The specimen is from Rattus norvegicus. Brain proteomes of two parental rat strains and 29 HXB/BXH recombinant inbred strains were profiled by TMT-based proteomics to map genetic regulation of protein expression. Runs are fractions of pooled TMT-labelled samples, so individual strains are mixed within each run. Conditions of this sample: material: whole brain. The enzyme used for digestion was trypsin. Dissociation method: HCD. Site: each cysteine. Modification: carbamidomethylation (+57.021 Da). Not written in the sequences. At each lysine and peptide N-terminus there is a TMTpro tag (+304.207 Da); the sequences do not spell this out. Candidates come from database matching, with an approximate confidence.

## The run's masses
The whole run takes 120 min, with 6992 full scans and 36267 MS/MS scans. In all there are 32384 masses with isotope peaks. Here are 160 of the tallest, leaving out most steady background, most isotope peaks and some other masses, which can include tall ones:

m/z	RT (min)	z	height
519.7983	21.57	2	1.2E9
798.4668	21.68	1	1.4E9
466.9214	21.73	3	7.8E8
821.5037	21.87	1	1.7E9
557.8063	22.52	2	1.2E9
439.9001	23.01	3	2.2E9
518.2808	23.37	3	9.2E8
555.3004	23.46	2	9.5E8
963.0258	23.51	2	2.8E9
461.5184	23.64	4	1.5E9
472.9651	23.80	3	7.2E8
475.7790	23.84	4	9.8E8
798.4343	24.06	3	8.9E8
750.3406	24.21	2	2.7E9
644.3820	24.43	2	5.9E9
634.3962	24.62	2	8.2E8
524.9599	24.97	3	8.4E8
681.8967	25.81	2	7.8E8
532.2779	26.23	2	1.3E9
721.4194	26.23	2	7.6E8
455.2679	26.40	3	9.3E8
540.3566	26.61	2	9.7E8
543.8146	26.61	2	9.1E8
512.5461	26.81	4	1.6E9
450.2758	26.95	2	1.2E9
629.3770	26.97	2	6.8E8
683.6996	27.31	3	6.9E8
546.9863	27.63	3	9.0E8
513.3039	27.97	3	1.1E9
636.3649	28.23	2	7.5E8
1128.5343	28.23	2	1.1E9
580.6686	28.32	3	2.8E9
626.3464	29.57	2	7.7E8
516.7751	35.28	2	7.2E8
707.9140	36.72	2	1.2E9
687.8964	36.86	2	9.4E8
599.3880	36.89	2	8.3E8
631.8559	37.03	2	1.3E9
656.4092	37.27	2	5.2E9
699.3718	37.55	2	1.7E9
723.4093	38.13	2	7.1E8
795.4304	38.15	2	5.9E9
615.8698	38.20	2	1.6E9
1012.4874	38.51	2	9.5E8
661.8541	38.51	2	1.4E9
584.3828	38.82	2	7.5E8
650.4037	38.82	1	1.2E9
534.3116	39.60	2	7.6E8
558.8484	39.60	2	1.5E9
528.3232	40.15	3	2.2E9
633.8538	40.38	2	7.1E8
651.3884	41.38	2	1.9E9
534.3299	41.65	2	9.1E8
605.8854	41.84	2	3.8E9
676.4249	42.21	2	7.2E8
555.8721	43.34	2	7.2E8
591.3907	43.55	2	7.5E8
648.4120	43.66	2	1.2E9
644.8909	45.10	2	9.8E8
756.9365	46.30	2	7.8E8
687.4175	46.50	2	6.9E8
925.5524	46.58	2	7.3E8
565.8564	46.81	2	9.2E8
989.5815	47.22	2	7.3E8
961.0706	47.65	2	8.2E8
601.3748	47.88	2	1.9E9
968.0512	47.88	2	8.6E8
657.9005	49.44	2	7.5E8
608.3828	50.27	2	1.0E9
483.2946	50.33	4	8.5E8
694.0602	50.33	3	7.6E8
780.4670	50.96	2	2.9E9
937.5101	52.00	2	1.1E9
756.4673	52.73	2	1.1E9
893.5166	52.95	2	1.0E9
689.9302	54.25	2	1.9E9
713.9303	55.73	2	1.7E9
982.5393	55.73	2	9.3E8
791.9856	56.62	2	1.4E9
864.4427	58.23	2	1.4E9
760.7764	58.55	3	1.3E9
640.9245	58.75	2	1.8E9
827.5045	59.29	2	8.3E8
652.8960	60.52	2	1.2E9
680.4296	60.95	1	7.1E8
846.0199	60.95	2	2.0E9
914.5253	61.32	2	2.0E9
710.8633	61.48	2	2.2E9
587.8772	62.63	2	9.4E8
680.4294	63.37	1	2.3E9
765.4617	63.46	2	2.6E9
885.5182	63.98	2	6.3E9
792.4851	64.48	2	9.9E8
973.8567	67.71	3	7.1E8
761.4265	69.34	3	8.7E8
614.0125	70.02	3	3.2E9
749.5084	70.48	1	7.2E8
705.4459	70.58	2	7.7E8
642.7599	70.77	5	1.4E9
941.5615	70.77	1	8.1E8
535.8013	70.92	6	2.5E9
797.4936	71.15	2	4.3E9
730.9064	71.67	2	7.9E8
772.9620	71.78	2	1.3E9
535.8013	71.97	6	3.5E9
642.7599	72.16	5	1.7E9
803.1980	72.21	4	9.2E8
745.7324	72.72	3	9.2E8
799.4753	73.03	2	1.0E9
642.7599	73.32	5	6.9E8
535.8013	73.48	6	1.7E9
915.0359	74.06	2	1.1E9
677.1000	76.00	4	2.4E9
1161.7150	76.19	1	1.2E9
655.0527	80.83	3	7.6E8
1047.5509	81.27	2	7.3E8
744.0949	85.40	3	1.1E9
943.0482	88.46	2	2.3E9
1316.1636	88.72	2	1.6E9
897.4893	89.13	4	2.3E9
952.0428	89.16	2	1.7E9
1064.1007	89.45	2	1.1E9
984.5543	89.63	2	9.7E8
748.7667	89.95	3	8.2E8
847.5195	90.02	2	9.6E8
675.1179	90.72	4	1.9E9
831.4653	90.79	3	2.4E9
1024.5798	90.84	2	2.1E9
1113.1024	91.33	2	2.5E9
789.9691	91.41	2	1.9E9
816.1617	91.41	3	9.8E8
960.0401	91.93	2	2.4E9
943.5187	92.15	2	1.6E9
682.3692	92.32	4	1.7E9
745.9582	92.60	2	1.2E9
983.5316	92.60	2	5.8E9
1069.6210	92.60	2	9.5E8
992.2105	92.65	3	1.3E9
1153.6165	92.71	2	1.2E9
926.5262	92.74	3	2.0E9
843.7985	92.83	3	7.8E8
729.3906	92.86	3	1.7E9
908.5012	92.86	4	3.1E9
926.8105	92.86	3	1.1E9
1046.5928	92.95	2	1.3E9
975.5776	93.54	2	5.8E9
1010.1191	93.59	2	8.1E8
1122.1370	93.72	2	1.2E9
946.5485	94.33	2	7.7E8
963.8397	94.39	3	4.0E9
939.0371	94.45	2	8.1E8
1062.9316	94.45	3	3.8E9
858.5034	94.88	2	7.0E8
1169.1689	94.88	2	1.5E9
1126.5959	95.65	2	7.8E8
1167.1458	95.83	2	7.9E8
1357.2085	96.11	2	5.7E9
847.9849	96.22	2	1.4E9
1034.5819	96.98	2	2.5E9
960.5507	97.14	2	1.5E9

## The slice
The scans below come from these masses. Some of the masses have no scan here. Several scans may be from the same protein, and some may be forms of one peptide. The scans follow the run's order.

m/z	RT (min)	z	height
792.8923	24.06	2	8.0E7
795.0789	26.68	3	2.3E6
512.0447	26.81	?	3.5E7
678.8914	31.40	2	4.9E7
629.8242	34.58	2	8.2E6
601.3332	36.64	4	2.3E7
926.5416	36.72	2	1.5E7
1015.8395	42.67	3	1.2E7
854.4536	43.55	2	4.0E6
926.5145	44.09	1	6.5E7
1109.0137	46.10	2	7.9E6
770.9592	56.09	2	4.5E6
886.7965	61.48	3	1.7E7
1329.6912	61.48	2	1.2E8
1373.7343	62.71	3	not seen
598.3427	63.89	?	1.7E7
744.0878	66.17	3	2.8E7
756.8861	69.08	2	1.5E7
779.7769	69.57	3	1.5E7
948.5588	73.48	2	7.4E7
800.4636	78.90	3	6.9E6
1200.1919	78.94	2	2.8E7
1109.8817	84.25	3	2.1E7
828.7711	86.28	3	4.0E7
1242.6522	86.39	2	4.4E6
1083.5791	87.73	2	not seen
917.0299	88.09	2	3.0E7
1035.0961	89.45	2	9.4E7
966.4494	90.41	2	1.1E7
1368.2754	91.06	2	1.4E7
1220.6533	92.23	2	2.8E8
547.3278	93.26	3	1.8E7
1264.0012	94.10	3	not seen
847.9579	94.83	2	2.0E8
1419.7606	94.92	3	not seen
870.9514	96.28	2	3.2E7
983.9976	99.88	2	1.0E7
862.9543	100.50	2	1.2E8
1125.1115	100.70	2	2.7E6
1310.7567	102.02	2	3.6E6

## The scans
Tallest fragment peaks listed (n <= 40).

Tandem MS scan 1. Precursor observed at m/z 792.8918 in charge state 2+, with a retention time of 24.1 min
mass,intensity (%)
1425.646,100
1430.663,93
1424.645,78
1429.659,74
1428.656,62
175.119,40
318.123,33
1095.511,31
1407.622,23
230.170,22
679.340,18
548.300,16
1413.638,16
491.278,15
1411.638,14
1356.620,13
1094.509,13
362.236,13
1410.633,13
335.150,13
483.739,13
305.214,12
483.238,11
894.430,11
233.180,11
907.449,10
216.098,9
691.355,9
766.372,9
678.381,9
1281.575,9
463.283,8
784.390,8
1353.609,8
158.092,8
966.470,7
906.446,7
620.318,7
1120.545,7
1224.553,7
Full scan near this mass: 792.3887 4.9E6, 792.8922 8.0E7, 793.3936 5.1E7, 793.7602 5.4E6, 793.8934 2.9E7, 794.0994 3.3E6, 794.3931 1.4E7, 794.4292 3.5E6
Peak annotations:
175.119 y1
335.150 y2
620.318 y5
691.355 y6
906.446 y8
1094.509 y10
362.236 b1
491.278 b2
548.300 b3
679.340 b4
766.372 b5
894.430 b6
158.092 y1-NH3
318.123 y2-NH3
463.283 a2
305.214 whole tag
Call: GEGMSQAATICR
ID confidence: 0.99

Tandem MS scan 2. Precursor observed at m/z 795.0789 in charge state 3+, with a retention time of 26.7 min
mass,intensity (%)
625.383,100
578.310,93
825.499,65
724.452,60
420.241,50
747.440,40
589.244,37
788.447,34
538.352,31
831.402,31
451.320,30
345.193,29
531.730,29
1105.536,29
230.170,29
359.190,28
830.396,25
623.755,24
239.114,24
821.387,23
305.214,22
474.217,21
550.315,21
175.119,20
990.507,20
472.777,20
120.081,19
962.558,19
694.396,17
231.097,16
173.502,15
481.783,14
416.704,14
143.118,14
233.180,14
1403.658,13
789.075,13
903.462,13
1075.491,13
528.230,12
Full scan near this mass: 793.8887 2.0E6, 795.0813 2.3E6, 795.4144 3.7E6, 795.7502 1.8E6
Peak annotations:
451.320 y1
538.352 y2
625.383 y3
724.452 y4
825.499 y5
962.558 y6
481.783 y6++
903.462 y14++
420.241 b1
578.310 b3
788.447 b5
990.507 b7
1105.536 b8
830.396 b13++
472.777 y6-H2O++
1403.658 b11-H2O
821.387 b13-H2O++
550.315 a3
789.075 p-H2O+++
239.114 internal TH
528.230 internal PLSDD
305.214 whole tag
Call: DGTPLSDDQSTHTVSSK
ID confidence: 0.99

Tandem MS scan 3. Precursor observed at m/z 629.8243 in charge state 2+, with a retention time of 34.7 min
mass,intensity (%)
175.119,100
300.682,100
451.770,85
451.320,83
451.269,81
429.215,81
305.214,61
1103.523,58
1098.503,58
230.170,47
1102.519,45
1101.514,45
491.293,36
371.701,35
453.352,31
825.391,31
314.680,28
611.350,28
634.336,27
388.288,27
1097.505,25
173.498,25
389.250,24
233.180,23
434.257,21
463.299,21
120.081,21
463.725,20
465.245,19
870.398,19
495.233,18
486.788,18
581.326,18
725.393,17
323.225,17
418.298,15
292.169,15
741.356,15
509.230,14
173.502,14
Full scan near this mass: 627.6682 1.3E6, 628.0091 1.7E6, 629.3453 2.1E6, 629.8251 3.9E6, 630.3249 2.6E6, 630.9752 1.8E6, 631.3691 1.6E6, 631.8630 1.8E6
Peak annotations:
175.119 y1
389.250 y3
825.391 y6
434.257 b1
581.326 b2
741.356 b3
870.398 b4
120.081 immonium F
305.214 whole tag
Call: EFCETLR
ID confidence: 0.98

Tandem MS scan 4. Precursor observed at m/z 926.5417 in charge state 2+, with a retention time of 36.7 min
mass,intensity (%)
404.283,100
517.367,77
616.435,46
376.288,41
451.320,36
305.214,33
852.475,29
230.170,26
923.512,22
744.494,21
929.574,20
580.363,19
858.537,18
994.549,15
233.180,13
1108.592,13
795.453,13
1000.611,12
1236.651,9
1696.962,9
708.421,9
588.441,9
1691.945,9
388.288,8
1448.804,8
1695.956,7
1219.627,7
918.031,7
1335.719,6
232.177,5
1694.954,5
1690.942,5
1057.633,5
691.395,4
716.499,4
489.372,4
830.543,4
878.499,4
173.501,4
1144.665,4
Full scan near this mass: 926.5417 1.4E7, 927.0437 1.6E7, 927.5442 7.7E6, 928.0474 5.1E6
Peak annotations:
451.320 y1
580.363 y2
708.421 y3
795.453 y4
852.475 y5
923.512 y6
994.549 y7
1108.592 y8
1236.651 y9
1335.719 y10
1448.804 y11
404.283 b1
517.367 b2
616.435 b3
744.494 b4
858.537 b5
929.574 b6
1000.611 b7
1057.633 b8
1144.665 b9
691.395 y3-NH3
1219.627 y9-NH3
376.288 a1
489.372 a2
588.441 a3
716.499 a4
830.543 a5
918.031 p-NH3++
305.214 whole tag
Call: VLVQNAAGSQEK
ID confidence: 0.99

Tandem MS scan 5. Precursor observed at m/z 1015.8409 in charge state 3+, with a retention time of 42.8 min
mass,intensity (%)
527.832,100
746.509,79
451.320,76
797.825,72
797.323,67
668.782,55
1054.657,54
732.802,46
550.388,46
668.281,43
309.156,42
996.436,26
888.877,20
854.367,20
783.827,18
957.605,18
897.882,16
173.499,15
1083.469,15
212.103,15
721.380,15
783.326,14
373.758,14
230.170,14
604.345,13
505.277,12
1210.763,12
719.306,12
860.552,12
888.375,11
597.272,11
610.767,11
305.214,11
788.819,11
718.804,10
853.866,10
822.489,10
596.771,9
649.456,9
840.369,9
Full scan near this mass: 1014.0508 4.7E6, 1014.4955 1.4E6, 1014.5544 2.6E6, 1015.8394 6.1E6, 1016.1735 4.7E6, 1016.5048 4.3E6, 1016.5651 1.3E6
Peak annotations:
451.320 y1
550.388 y2
649.456 y3
746.509 y4
373.758 y4++
860.552 y5
957.605 y6
1054.657 y7
527.832 y7++
721.380 b4
996.436 b6
1083.469 b7
610.767 b8++
668.281 b9++
732.802 b10++
797.323 b11++
853.866 b12++
888.375 b13-H2O++
212.103 internal PN
309.156 internal PPN
505.277 internal PPNPV
604.345 internal PPNPVV
305.214 whole tag
668.782 b9++ iso1
797.825 b11++ iso1
854.367 b12++ iso1
888.877 b13-H2O++ iso1
Call: SNSQCDSHDEEISPTPPNPVVK
ID confidence: 0.99

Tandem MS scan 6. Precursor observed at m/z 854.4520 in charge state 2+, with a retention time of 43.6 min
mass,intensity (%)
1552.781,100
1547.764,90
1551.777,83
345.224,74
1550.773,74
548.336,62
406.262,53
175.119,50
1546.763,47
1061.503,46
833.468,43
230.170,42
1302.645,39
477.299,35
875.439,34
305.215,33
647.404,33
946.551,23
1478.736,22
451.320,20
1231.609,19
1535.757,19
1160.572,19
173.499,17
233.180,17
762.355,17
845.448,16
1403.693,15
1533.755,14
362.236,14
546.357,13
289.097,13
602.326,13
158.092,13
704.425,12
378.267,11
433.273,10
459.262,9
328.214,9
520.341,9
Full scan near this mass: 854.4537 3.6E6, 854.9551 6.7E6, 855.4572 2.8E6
Peak annotations:
175.119 y1
345.224 y3
602.326 y5
762.355 y6
875.439 y7
1061.503 y9
1160.572 y10
1231.609 y11
1302.645 y12
406.262 b1
477.299 b2
548.336 b3
647.404 b4
704.425 b5
833.468 b6
946.551 b7
158.092 y1-NH3
378.267 a1
520.341 a3
845.448 p-H2O++
289.097 internal CQ
305.215 whole tag
Call: TAAVGEICQEGLR
ID confidence: 0.99

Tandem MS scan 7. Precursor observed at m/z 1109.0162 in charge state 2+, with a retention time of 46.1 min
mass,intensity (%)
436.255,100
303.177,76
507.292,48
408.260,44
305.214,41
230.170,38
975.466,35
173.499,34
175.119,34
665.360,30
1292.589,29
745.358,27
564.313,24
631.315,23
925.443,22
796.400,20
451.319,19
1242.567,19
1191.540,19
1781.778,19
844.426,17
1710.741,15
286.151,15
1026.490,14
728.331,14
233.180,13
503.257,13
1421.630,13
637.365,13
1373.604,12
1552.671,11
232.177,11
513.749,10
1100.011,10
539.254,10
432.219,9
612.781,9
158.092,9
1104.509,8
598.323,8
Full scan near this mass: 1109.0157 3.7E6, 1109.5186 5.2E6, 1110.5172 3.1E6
Peak annotations:
175.119 y1
303.177 y2
432.219 y3
503.257 y4
631.315 y6
745.358 y7
844.426 y8
975.466 y9
1104.509 y10
1191.540 y11
1292.589 y12
1421.630 y13
1552.671 y14
1710.741 y16
1781.778 y17
436.255 b1
507.292 b2
564.313 b3
665.360 b4
796.400 b5
925.443 b6
1026.490 b7
1242.567 b9
1373.604 b10
158.092 y1-NH3
286.151 y2-NH3
728.331 y7-NH3
408.260 a1
637.365 a4
1100.011 p-H2O++
305.214 whole tag
Call: MAGTMETSEMVNGAAEQR
ID confidence: 0.99

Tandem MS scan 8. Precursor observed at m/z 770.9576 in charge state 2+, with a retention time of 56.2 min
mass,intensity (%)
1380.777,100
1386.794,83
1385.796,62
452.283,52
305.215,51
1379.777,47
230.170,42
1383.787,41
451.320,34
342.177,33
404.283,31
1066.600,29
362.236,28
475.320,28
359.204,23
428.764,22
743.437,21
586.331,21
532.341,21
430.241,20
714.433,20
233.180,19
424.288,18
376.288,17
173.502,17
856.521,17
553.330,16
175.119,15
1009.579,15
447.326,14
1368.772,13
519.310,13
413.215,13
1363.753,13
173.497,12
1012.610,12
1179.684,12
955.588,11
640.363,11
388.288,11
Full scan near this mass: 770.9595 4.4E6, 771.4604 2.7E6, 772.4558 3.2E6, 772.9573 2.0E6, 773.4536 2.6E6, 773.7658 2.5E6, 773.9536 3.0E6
Peak annotations:
175.119 y1
359.204 y3
430.241 y4
586.331 y6
1009.579 y10
1066.600 y11
1179.684 y12
362.236 b1
475.320 b2
532.341 b3
743.437 b5
856.521 b6
955.588 b7
1012.610 b8
342.177 y3-NH3
413.215 y4-NH3
447.326 a2
305.215 whole tag
Call: GLGPNLVGVAPSR
ID confidence: 0.99

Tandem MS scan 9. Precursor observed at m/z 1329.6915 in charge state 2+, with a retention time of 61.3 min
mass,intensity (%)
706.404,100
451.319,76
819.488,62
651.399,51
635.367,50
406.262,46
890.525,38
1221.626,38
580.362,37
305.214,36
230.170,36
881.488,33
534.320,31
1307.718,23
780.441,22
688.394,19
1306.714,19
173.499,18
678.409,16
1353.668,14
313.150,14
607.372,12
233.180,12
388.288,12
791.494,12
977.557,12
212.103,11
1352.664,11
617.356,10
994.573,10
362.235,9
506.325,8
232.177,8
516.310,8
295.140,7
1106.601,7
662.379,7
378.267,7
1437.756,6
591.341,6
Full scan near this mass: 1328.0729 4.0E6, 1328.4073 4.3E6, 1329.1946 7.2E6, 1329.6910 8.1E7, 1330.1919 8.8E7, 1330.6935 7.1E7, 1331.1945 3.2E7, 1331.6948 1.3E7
Peak annotations:
451.319 y1
580.362 y2
651.399 y3
780.441 y4
881.488 y5
994.573 y6
1306.714 y9
1437.756 y10
406.262 b1
534.320 b2
635.367 b3
706.404 b4
819.488 b5
890.525 b6
977.557 b7
1106.601 b8
1221.626 b9
1352.664 b10
516.310 b2-H2O
617.356 b3-H2O
688.394 b4-H2O
378.267 a1
506.325 a2
607.372 a3
678.409 a4
791.494 a5
212.103 internal PN
295.140 internal PNT-H2O
313.150 internal PNT
305.214 whole tag
1307.718 y9 iso1
1353.668 b10 iso1
Call: TQTAIASEDMPNTLTEAEK
ID confidence: 0.99

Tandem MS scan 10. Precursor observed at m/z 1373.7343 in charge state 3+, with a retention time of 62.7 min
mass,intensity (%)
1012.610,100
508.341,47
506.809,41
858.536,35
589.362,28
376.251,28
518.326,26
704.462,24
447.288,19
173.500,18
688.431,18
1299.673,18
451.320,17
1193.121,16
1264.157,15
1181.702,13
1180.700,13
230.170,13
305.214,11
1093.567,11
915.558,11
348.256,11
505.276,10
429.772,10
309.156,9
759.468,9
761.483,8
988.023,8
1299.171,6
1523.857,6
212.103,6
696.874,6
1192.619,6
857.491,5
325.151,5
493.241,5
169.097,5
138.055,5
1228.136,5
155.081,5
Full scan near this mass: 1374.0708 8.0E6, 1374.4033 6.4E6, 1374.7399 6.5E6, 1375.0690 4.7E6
Peak annotations:
451.320 y1
508.341 y2
704.462 y4
761.483 y5
858.536 y6
429.772 y6++
915.558 y7
1012.610 y8
506.809 y8++
1180.700 y10
376.251 b1
447.288 b2
518.326 b3
589.362 b4
688.431 b5
759.468 b6
988.023 b19++
1093.567 b21++
1192.619 b23++
1228.136 b24++
1299.171 b26++
348.256 a1
155.081 internal PG
169.097 internal AP
212.103 internal PN
309.156 internal PNP
505.276 internal PGPGPV
305.214 whole tag
1181.702 y10 iso1
1299.673 b26++ iso1
Call: AAAAVASAASCRPLGSGTAPNPTAAAPASSPAPGPGPVGK
ID confidence: 0.90

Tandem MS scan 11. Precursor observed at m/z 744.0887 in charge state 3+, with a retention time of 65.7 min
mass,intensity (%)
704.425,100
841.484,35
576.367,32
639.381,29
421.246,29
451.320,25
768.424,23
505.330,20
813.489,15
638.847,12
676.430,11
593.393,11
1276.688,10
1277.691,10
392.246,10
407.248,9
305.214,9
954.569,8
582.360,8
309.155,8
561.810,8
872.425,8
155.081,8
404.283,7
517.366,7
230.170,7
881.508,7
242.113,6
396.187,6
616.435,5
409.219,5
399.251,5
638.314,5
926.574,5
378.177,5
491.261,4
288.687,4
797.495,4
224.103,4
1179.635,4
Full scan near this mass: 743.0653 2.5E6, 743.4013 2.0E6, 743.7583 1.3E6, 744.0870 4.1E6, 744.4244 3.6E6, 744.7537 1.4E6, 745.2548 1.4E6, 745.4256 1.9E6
Peak annotations:
451.320 y1
582.360 y2
639.381 y3
768.424 y4
881.508 y5
561.810 y8++
1179.635 y9
1276.688 y10
638.847 y10++
392.246 b1
505.330 b2
576.367 b3
704.425 b4
841.484 b5
421.246 b5++
954.569 b6
676.430 a4
813.489 a5
926.574 a6
155.081 internal PG
224.103 internal PGS-H2O
242.113 internal PGS
309.155 internal PGPG
396.187 internal PGPGS
305.214 whole tag
1277.691 y10 iso1
Call: SLAQHIPGPGSIEGMK
ID confidence: 0.99

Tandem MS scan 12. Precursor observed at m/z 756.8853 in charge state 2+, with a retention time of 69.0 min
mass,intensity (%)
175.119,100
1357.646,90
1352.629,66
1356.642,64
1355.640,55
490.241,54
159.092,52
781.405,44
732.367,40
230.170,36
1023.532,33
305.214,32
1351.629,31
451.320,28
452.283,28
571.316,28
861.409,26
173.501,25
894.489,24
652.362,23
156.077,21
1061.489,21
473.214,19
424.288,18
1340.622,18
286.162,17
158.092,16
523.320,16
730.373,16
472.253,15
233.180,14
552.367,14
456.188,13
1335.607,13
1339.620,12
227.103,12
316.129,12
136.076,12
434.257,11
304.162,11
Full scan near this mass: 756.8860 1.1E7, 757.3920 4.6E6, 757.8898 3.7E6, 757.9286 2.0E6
Peak annotations:
175.119 y1
304.162 y2
490.241 y3
732.367 y5
861.409 y6
1061.489 y8
452.283 b1
523.320 b2
652.362 b3
781.405 b4
894.489 b5
1023.532 b6
158.092 y1-NH3
473.214 y3-NH3
424.288 a1
316.129 internal EW
159.092 immonium W
305.214 whole tag
Call: FAEELEWER
ID confidence: 0.99

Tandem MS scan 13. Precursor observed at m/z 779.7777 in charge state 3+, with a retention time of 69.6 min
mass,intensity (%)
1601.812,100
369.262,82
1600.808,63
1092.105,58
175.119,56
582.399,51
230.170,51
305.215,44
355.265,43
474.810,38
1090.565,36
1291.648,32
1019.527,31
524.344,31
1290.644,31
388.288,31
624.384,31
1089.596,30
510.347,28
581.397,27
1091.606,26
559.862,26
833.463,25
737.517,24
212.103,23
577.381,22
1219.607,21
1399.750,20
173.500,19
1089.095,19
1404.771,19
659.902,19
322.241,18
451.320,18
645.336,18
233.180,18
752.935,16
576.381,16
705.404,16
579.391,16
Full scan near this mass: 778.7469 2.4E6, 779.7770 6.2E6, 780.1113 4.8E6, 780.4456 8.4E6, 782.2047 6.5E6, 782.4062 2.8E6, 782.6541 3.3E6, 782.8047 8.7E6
Peak annotations:
175.119 y1
705.404 y6
833.463 y7
1019.527 y9
1090.565 y10
1219.607 y11
1290.644 y12
1600.808 y15
737.517 b1
369.262 b1++
474.810 b3++
524.344 b4++
559.862 b5++
624.384 b6++
659.902 b7++
752.935 b9++
212.103 internal PN
305.215 whole tag
1291.648 y12 iso1
1601.812 y15 iso1
Call: KPNVAEAGEQFAQLAR
ID confidence: 0.99

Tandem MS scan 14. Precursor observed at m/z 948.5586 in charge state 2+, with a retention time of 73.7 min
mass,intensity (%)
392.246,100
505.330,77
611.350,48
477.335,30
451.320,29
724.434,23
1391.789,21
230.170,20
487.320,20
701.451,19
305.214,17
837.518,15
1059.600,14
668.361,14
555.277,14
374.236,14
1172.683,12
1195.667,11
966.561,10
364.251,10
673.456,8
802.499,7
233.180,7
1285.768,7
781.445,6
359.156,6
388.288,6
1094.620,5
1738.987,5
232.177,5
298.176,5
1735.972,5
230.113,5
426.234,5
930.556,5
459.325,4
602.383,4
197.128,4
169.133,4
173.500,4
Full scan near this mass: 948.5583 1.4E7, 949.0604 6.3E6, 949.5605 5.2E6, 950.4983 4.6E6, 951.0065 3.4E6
Peak annotations:
451.320 y1
611.350 y2
724.434 y3
837.518 y4
966.561 y5
1094.620 y6
1195.667 y7
1391.789 y9
392.246 b1
505.330 b2
602.383 b3
701.451 b4
802.499 b5
930.556 b6
1059.600 b7
1172.683 b8
1285.768 b9
487.320 b2-H2O
364.251 a1
477.335 a2
673.456 a4
169.133 internal PV-CO
197.128 internal PV
230.113 internal TQ
298.176 internal PVT
359.156 internal TQE
426.234 internal PVTQ
555.277 internal PVTQE
668.361 internal PVTQEL
305.214 whole tag
Call: SIPVTQELICK
ID confidence: 0.99

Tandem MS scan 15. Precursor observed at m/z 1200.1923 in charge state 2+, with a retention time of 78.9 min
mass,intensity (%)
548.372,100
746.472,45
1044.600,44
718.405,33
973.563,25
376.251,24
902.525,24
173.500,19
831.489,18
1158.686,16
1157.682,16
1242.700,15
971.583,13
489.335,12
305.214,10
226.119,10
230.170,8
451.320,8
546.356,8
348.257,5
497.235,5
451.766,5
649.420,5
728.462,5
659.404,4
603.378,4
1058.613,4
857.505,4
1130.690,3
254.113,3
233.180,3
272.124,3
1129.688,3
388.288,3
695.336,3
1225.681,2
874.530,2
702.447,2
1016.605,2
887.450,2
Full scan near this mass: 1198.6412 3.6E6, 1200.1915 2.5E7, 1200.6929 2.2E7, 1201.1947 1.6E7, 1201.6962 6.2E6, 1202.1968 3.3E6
Peak annotations:
451.320 y1
548.372 y2
649.420 y3
746.472 y4
874.530 y5
971.583 y6
1058.613 y7
1242.700 y9
376.251 b1
489.335 b2
546.356 b3
603.378 b4
718.405 b5
831.489 b6
902.525 b7
973.563 b8
1044.600 b9
1157.682 b10
728.462 y4-H2O
857.505 y5-NH3
1225.681 y9-NH3
348.257 a1
1016.605 a9
1129.688 a10
226.119 internal PQ
254.113 internal PSS-H2O
272.124 internal PSS
497.235 internal PSSPQ
305.214 whole tag
1130.690 a10 iso1
1158.686 b10 iso1
Call: ALGGDLAAAIPSSPQPTPK
ID confidence: 0.99

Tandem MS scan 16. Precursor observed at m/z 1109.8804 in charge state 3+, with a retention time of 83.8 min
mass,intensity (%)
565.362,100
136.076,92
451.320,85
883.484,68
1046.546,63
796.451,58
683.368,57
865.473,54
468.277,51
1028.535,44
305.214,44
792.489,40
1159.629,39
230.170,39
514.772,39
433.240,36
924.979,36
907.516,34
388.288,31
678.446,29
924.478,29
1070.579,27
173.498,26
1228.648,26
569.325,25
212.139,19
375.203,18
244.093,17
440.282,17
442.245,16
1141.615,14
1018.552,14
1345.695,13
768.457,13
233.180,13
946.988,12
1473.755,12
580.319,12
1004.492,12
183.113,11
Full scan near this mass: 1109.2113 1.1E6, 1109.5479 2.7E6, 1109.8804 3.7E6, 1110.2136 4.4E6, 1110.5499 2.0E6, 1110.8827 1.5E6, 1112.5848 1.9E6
Peak annotations:
451.320 y1
565.362 y2
678.446 y3
792.489 y4
907.516 y5
1070.579 y6
1141.615 y7
1228.648 y8
468.277 b1
569.325 b2
683.368 b3
796.451 b4
883.484 b5
1046.546 b6
1159.629 b7
1345.695 b9
1473.755 b11
865.473 b5-H2O
1028.535 b6-H2O
440.282 a1
768.457 a4
1018.552 a6
244.093 internal GEG
136.076 immonium Y
305.214 whole tag
Call: YTNLSYIGEGAYGM(ox)VCSAYDNLNK
ID confidence: 0.99

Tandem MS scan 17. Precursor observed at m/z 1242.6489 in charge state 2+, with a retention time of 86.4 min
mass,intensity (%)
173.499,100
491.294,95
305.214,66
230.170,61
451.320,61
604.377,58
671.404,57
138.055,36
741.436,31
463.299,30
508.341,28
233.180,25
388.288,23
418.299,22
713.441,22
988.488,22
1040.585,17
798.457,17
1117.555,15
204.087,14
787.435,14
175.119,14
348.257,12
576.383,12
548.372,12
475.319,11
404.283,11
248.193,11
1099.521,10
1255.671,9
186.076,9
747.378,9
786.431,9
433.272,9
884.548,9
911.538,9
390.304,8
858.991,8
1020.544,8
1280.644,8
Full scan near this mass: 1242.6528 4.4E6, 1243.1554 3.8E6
Peak annotations:
451.320 y1
508.341 y2
671.404 y3
786.431 y4
988.488 y6
491.294 b1
604.377 b2
741.436 b3
798.457 b4
911.538 b5
1040.585 b6
1255.671 b8
1099.521 y7-NH3
463.299 a1
576.383 a2
713.441 a3
305.214 whole tag
Call: WLHGLESQIQSDDYGK
ID confidence: 0.99

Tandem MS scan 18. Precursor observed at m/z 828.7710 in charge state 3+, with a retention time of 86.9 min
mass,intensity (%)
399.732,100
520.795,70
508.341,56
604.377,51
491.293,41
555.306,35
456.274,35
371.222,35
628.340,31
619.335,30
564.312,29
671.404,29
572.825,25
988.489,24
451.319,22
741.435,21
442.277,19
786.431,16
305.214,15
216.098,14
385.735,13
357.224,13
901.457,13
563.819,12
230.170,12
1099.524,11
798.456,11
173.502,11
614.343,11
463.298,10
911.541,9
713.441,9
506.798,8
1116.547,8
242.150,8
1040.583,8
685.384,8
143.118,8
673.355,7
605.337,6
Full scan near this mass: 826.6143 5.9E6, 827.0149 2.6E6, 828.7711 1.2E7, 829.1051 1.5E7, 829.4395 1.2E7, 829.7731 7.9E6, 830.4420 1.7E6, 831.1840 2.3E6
Same neutral mass as scan 17, at another charge and at about the same time. The peaks in common include scan 17's b4, b5, b6, y1, y2, y3, y4 and y6.
Peak annotations:
451.319 y1
508.341 y2
671.404 y3
786.431 y4
901.457 y5
988.489 y6
1116.547 y7
491.293 b1
604.377 b2
741.435 b3
371.222 b3++
798.456 b4
399.732 b4++
911.541 b5
456.274 b5++
1040.583 b6
520.795 b6++
564.312 b7++
628.340 b8++
1099.524 y7-NH3
555.306 b7-H2O++
619.335 b8-H2O++
463.298 a1
713.441 a3
216.098 internal SQ
242.150 internal QI
305.214 whole tag
Call: WLHGLESQIQSDDYGK
ID confidence: 0.99

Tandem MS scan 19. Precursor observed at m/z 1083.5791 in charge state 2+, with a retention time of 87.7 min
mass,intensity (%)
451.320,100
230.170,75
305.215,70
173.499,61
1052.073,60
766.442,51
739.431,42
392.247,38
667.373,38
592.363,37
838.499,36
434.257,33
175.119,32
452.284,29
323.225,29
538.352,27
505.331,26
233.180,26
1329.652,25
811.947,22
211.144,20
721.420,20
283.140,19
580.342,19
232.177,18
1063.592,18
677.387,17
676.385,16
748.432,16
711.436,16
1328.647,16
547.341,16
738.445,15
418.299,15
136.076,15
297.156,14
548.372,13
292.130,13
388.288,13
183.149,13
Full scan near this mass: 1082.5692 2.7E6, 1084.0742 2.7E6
Peak annotations:
451.320 y1
538.352 y2
1328.647 y9
392.247 b1
505.331 b2
592.363 b3
739.431 b4
838.499 b5
721.420 b4-H2O
711.436 a4
305.215 whole tag
1329.652 y9 iso1
Call: SLSFVPGNDFEMSK
ID confidence: 0.90

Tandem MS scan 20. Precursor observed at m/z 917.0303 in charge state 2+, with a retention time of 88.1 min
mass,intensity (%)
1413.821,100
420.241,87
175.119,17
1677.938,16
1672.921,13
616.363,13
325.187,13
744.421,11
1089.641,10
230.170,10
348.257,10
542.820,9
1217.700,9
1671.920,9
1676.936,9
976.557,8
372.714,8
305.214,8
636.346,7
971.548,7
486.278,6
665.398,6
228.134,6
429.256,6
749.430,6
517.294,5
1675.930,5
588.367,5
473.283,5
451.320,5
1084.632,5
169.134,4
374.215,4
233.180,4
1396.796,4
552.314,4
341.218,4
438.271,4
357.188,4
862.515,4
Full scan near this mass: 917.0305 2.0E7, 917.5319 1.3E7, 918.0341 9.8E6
Peak annotations:
175.119 y1
374.215 y3
473.283 y4
636.346 y5
749.430 y6
862.515 y7
976.557 y8
1089.641 y9
1217.700 y10
1413.821 y12
420.241 b1
517.294 b2
616.363 b3
744.421 b4
971.548 b6
1084.632 b7
357.188 y3-NH3
1396.796 y12-NH3
588.367 a3
228.134 internal VQ
325.187 internal PVQ
341.218 internal VQL
438.271 internal PVQL
552.314 internal PVQLN
665.398 internal PVQLNL
305.214 whole tag
Call: DPVQLNLLYVQAR
ID confidence: 0.99

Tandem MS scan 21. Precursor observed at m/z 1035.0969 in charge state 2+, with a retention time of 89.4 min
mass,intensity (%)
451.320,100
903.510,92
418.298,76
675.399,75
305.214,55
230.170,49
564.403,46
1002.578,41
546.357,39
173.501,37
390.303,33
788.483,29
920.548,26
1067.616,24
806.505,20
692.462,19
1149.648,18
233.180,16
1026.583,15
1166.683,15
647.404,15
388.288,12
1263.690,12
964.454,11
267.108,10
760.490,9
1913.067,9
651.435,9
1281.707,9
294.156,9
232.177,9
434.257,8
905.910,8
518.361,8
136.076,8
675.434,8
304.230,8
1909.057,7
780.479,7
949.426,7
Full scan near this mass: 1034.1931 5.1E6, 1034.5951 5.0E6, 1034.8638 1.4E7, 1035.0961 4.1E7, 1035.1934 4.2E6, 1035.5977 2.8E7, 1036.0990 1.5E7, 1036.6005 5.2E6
Peak annotations:
451.320 y1
564.403 y2
692.462 y3
806.505 y4
920.548 y5
1067.616 y6
1166.683 y7
1281.707 y8
418.298 b1
546.357 b2
675.399 b3
788.483 b4
903.510 b5
1002.578 b6
1149.648 b7
1263.690 b8
675.434 y3-NH3
390.303 a1
518.361 a2
647.404 a3
760.490 a4
1026.583 p-NH3++
305.214 whole tag
Call: LQEIDVFNNQLK
ID confidence: 0.99

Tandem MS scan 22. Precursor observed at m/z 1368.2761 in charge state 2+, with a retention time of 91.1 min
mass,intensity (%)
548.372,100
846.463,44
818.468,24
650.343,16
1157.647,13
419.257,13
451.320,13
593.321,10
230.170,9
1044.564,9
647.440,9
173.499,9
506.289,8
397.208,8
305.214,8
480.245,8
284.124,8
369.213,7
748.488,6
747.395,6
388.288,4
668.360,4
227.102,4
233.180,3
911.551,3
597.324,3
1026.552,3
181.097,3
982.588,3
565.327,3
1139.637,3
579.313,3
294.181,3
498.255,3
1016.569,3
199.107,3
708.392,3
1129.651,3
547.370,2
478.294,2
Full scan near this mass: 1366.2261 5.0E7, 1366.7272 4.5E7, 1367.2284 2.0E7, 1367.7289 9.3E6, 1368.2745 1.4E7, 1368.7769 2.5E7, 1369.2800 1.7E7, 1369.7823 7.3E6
Peak annotations:
451.320 y1
548.372 y2
647.440 y3
748.488 y4
911.551 y5
982.588 y6
419.257 b1
506.289 b2
593.321 b3
650.343 b4
747.395 b5
846.463 b6
1044.564 b8
1157.647 b9
1026.552 b8-H2O
1139.637 b9-H2O
478.294 a2
565.327 a3
818.468 a6
1016.569 a8
1129.651 a9
181.097 internal PT-H2O
199.107 internal PT
227.102 internal PE
284.124 internal PEG
294.181 internal PVP
397.208 internal LPEG
498.255 internal PEGIT
597.324 internal PEGITV
305.214 whole tag
Call: NSSGPVPTLPEGITVAYTVPK
ID confidence: 0.99

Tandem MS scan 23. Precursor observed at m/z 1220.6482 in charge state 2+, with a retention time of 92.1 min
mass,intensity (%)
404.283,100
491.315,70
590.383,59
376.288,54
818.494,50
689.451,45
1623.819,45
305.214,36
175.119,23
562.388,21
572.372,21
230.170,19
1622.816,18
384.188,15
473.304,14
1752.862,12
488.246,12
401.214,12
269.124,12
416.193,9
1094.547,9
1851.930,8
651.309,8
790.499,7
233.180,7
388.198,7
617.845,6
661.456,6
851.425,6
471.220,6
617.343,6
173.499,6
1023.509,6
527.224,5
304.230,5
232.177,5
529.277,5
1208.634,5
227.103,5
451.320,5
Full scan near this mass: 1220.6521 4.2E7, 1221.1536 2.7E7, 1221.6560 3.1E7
Peak annotations:
175.119 y1
401.214 y3
488.246 y4
651.309 y5
851.425 y7
1023.509 y9
1094.547 y10
1622.816 y15
404.283 b1
491.315 b2
590.383 b3
689.451 b4
818.494 b5
384.188 y3-NH3
471.220 y4-NH3
473.304 b2-H2O
572.372 b3-H2O
376.288 a1
562.388 a3
661.456 a4
790.499 a5
227.103 internal EP
269.124 internal PGN
416.193 internal PGNF
529.277 internal PGNFI
305.214 whole tag
Call: VSVVEPGNFIAATSLYSPER
ID confidence: 0.90

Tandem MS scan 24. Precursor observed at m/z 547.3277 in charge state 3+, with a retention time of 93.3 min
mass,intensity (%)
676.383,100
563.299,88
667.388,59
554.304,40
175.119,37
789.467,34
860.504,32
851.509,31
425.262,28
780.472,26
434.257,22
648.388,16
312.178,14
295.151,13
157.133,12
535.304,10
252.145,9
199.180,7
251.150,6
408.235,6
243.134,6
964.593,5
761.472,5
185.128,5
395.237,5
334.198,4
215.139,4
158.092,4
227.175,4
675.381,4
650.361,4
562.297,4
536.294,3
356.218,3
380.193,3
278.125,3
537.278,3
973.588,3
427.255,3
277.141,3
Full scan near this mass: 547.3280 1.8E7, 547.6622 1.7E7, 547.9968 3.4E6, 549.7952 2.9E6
Peak annotations:
175.119 y1
312.178 y2
425.262 y3
554.304 y4
667.388 y5
334.198 y5++
780.472 y6
851.509 y7
964.593 y8
434.257 b1
563.299 b2
676.383 b3
789.467 b4
860.504 b5
973.588 b6
158.092 y1-NH3
295.151 y2-NH3
408.235 y3-NH3
536.294 y4-H2O
537.278 y4-NH3
650.361 y5-NH3
535.304 a2
648.388 a3
761.472 a4
157.133 internal LA-CO
185.128 internal LA
199.180 internal LL-CO
215.139 internal EL-CO
227.175 internal LL
243.134 internal EL
251.150 internal LH
356.218 internal ELL
380.193 internal ELH
427.255 internal ELLA
Call: EELLAILELHR
ID confidence: 0.99

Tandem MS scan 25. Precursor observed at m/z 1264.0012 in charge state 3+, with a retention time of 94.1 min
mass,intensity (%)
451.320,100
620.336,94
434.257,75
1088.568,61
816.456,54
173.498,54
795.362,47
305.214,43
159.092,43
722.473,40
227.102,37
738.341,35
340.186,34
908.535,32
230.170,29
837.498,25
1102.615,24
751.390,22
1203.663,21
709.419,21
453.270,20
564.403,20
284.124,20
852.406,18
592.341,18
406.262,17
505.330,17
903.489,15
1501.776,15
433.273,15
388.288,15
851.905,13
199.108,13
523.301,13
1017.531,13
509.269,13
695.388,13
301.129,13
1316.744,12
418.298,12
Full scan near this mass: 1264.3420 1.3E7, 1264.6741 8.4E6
Peak annotations:
451.320 y1
564.403 y2
722.473 y4
837.498 y5
908.535 y6
523.301 y7++
1102.615 y8
1203.663 y9
1316.744 y10
434.257 b1
620.336 b2
816.456 b4
903.489 b5
1017.531 b7
1088.568 b8
1501.776 b11
406.262 a1
592.341 a2
199.108 internal PE-CO
227.102 internal PE
301.129 internal WN
340.186 internal PEI
453.270 internal PEII
159.092 immonium W
305.214 whole tag
Call: EWPVSGGAWNLGAQTYPEIIITGHADGTIK
ID confidence: 0.99

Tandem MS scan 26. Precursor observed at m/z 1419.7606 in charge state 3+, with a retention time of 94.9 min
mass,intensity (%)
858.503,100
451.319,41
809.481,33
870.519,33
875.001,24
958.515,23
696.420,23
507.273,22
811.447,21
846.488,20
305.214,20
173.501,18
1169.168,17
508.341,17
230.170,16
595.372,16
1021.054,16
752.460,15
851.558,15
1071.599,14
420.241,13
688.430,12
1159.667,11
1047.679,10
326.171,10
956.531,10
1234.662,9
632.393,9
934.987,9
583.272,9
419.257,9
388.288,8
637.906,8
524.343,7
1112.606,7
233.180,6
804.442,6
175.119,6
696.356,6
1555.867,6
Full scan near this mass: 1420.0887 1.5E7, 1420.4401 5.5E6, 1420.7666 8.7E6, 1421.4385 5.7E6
Peak annotations:
451.319 y1
508.341 y2
595.372 y3
696.420 y4
811.447 y5
958.515 y6
1071.599 y7
1234.662 y8
419.257 b1
851.558 b2
1047.679 b4
524.343 b4++
637.906 b6++
688.430 b7++
752.460 b8++
809.481 b9++
875.001 b10++
956.531 b11++
1021.054 b12++
1112.606 b14-NH3++
326.171 internal PID
583.272 internal PIDQE
696.356 internal PIDQEL
305.214 whole tag
Call: NKPVLNTQNMYELSSPIDQELYLFDTSGK
ID confidence: 0.99

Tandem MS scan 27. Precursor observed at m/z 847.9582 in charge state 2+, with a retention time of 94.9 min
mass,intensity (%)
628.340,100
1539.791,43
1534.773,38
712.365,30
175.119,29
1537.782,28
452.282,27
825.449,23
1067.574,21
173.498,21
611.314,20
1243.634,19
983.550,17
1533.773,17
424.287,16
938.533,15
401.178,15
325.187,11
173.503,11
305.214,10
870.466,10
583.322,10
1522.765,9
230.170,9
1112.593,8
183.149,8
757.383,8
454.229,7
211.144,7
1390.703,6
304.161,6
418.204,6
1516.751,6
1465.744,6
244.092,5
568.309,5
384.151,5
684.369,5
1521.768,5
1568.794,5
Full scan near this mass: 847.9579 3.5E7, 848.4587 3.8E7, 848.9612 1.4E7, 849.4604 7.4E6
Peak annotations:
175.119 y1
304.161 y2
418.204 y3
628.340 y5
757.383 y6
870.466 y7
983.550 y8
1112.593 y9
1243.634 y10
452.282 b1
583.322 b2
712.365 b3
825.449 b4
938.533 b5
1067.574 b6
401.178 y3-NH3
611.314 y5-NH3
424.287 a1
684.369 a3
183.149 internal PL-CO
211.144 internal PL
244.092 internal NE
325.187 internal PLN
454.229 internal EPLN
305.214 whole tag
Call: FMELLEPLNER
ID confidence: 0.99

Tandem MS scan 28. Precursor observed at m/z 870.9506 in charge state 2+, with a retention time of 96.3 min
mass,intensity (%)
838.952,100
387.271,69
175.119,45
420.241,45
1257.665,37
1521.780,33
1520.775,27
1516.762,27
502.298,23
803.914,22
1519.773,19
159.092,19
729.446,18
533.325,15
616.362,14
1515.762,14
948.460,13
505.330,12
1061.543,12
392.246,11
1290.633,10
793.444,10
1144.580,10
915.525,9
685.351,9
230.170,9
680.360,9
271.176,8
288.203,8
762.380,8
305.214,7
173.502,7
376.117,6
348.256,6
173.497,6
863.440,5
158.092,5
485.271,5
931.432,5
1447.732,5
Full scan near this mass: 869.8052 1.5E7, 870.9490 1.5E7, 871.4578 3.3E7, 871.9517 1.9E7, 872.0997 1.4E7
Peak annotations:
175.119 y1
288.203 y2
387.271 y3
502.298 y4
762.380 y6
948.460 y7
1061.543 y8
420.241 b1
533.325 b2
680.360 b3
793.444 b4
158.092 y1-NH3
271.176 y2-NH3
485.271 y4-NH3
931.432 y7-NH3
1144.580 y9-CH4SO
1257.665 y10-CH4SO
616.362 b3-CH4SO
729.446 b4-CH4SO
915.525 b5-CH4SO
1290.633 b8-CH4SO
392.246 a1
505.330 a2
838.952 p-CH4SO++
376.117 internal MED
159.092 immonium W
305.214 whole tag
Call: DLM(ox)LWMEDVIR
ID confidence: 0.99

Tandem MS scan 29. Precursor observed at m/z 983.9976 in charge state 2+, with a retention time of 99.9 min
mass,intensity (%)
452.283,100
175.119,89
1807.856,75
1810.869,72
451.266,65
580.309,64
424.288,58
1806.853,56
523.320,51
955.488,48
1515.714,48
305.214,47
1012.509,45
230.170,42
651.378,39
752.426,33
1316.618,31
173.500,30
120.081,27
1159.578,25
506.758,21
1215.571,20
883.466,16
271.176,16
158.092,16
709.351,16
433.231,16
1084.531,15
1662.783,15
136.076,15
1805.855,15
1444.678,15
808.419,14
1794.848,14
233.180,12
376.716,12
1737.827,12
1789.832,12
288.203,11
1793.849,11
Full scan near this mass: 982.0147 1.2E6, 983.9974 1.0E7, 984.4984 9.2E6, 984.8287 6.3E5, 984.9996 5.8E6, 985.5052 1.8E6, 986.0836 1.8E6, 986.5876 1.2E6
Peak annotations:
175.119 y1
288.203 y2
451.266 y3
580.309 y4
709.351 y5
808.419 y6
955.488 y7
1084.531 y8
1215.571 y9
1316.618 y10
1444.678 y11
1515.714 y12
452.283 b1
523.320 b2
651.378 b3
752.426 b4
883.466 b5
1012.509 b6
1159.578 b7
158.092 y1-NH3
271.176 y2-NH3
424.288 a1
120.081 immonium F
136.076 immonium Y
305.214 whole tag
Call: FAQTMEFVEEYLR
ID confidence: 0.99

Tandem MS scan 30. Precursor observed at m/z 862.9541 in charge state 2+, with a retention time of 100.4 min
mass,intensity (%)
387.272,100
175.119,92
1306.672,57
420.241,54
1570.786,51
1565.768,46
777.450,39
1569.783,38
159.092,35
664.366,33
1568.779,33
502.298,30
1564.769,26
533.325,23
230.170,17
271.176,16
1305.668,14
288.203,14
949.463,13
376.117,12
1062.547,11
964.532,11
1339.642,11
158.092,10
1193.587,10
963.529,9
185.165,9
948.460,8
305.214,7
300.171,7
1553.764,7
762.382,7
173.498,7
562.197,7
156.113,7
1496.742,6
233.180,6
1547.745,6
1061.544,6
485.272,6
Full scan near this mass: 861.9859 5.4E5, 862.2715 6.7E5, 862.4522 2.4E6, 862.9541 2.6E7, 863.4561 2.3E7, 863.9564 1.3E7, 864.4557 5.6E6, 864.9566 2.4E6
Compared with scan 28, the neutral mass is about 15.99 Da lighter. Recurring here: scan 28's b2, y1, y2, y3, y4, y6, y7 and y8. Shifted by that mass: scan 28's b3 to 664.366, b4 to 777.450.
Peak annotations:
175.119 y1
288.203 y2
387.272 y3
502.298 y4
762.382 y6
948.460 y7
1061.544 y8
1305.668 y10
420.241 b1
533.325 b2
664.366 b3
777.450 b4
963.529 b5
158.092 y1-NH3
271.176 y2-NH3
485.272 y4-NH3
300.171 internal LW
376.117 internal MED
562.197 internal WMED
159.092 immonium W
305.214 whole tag
964.532 b5 iso1
Call: DLMLWMEDVIR
ID confidence: 0.99

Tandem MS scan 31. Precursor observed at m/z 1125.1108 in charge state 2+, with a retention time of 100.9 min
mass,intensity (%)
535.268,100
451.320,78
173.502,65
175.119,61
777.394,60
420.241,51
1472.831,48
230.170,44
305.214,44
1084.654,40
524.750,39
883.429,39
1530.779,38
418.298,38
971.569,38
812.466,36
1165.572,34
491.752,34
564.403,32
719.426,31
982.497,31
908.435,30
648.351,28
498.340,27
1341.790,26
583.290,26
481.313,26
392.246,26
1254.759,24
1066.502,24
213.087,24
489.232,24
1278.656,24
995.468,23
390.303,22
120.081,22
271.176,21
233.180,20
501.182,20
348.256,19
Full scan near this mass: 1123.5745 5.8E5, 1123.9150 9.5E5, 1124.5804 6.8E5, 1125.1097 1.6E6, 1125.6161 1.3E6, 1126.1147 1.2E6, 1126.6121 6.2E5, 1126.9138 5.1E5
Peak annotations:
175.119 y1
498.340 y4
971.569 y8
1084.654 y9
1254.759 y11
1341.790 y12
1472.831 y13
420.241 b1
535.268 b2
648.351 b3
777.394 b4
908.435 b5
995.468 b6
1066.502 b7
1165.572 b8
1278.656 b9
271.176 y2-NH3
481.313 y4-NH3
392.246 a1
305.214 whole tag
Call: DDLEMSAVITIMQPILR
ID confidence: 0.99

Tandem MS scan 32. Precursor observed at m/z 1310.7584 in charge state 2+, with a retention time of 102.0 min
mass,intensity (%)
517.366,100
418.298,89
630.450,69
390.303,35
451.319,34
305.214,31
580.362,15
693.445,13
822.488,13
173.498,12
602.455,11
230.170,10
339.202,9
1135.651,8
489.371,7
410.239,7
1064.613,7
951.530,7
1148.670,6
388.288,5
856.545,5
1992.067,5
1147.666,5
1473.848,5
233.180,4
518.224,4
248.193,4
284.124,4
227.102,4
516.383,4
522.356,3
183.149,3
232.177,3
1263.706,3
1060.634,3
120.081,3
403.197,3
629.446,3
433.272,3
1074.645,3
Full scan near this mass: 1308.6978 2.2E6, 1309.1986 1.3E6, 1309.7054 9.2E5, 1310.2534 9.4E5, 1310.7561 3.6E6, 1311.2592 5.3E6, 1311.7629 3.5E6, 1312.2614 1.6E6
Peak annotations:
451.319 y1
580.362 y2
693.445 y3
822.488 y4
951.530 y5
1064.613 y6
1135.651 y7
1263.706 y8
1473.848 y10
418.298 b1
517.366 b2
630.450 b3
856.545 b5
1060.634 b7
1147.666 b8
390.303 a1
489.371 a2
602.455 a3
227.102 internal PE
284.124 internal PEG
339.202 internal PIQ
410.239 internal PIQA
518.224 internal PEGFS
120.081 immonium F
305.214 whole tag
1148.670 b8 iso1
Call: IVLPEGFSPIQALEELEK
ID confidence: 0.99

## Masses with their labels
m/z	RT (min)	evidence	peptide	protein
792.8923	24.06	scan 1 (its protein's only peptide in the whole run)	GEGMSQAATICR	Fah (rests on one peptide)
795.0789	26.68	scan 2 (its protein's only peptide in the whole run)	DGTPLSDDQSTHTVSSK	Ptk7 (rests on one peptide)
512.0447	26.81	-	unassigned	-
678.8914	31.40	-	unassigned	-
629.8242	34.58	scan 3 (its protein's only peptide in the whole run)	EFCETLR	Afmid (rests on one peptide)
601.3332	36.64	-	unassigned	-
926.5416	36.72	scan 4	VLVQNAAGSQEK	Tln1
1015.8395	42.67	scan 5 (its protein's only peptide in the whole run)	SNSQCDSHDEEISPTPPNPVVK	Prkar1b (rests on one peptide)
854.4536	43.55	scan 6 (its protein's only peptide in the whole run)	TAAVGEICQEGLR	Trmt1 (rests on one peptide)
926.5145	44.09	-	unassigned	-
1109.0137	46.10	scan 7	MAGTMETSEMVNGAAEQR	Sptbn1
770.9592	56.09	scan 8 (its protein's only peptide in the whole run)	GLGPNLVGVAPSR	Slc25a33 (rests on one peptide)
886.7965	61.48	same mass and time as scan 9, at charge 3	TQTAIASEDMPNTLTEAEK	Sptbn1
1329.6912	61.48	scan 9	TQTAIASEDMPNTLTEAEK	Sptbn1
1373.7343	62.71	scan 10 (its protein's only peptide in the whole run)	AAAAVASAASCRPLGSGTAPNPTAAAPASSPAPGPGPVGK	Striatin, calmodulin binding protein 4 (Predicted), isoform CRA_b (A6J8C9) (rests on one peptide)
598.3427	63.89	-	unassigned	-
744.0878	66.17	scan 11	SLAQHIPGPGSIEGMK	Stxbp5l
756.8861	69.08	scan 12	FAEELEWER	Pclo
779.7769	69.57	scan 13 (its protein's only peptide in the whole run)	KPNVAEAGEQFAQLAR	F8a1 (rests on one peptide)
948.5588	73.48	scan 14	SIPVTQELICK	Itpr1
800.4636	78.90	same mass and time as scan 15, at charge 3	ALGGDLAAAIPSSPQPTPK	Pclo
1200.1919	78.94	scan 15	ALGGDLAAAIPSSPQPTPK	Pclo
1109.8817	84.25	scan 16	YTNLSYIGEGAYGM(ox)VCSAYDNLNK	Mapk1
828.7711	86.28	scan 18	WLHGLESQIQSDDYGK	Sptbn1
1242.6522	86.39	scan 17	WLHGLESQIQSDDYGK	Sptbn1
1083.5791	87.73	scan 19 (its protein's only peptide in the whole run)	SLSFVPGNDFEMSK	Arid1a (rests on one peptide)
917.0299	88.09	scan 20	DPVQLNLLYVQAR	Tln1
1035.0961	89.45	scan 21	LQEIDVFNNQLK	Itsn1
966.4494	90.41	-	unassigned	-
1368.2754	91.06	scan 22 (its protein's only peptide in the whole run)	NSSGPVPTLPEGITVAYTVPK	Uba5 (rests on one peptide)
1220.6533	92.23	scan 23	VSVVEPGNFIAATSLYSPER	Bdh1
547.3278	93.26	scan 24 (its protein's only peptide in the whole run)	EELLAILELHR	Tpcn1 (rests on one peptide)
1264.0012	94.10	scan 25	EWPVSGGAWNLGAQTYPEIIITGHADGTIK	Stxbp5l
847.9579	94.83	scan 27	FMELLEPLNER	Sptbn1
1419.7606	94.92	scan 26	NKPVLNTQNMYELSSPIDQELYLFDTSGK	Tenm4
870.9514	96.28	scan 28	DLM(ox)LWMEDVIR	Sptbn1
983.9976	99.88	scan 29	FAQTMEFVEEYLR	Itpr1
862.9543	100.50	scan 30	DLMLWMEDVIR	Sptbn1
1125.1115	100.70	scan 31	DDLEMSAVITIMQPILR	Itpr1
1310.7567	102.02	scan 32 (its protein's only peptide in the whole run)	IVLPEGFSPIQALEELEK	Wdr81 (rests on one peptide)

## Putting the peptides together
- Scans 4 and 20: 2 peptides of Talin 1 (Tln1, G3V852). These scans cover residues 208-220 and 2081-2092 of its 2590 residues.
- Scans 7, 9, 17, 18, 27, 28 and 30: 5 peptides of Spectrin beta chain (Sptbn1, A6JQC5). These scans cover residues 1081-1099, 1395-1410, 1467-1477, 1922-1932 and 2140-2157 of its 2363 residues.
- Scans 11 and 25: 2 peptides of Syntaxin binding protein 5L (Stxbp5l, D3ZU84). These scans cover residues 444-473 and 1110-1125 of its 1185 residues.
- Scans 12 and 15: 2 peptides of Protein piccolo (Pclo, Q9JKS6). These scans cover residues 579-597 and 3176-3184 of its 5085 residues.
- Scans 14, 29 and 31: 3 peptides of Inositol 1,4,5-trisphosphate-gated calcium channel ITPR1 (Itpr1, P29994). These scans cover residues 644-654, 833-845 and 1955-1971 of its 2750 residues.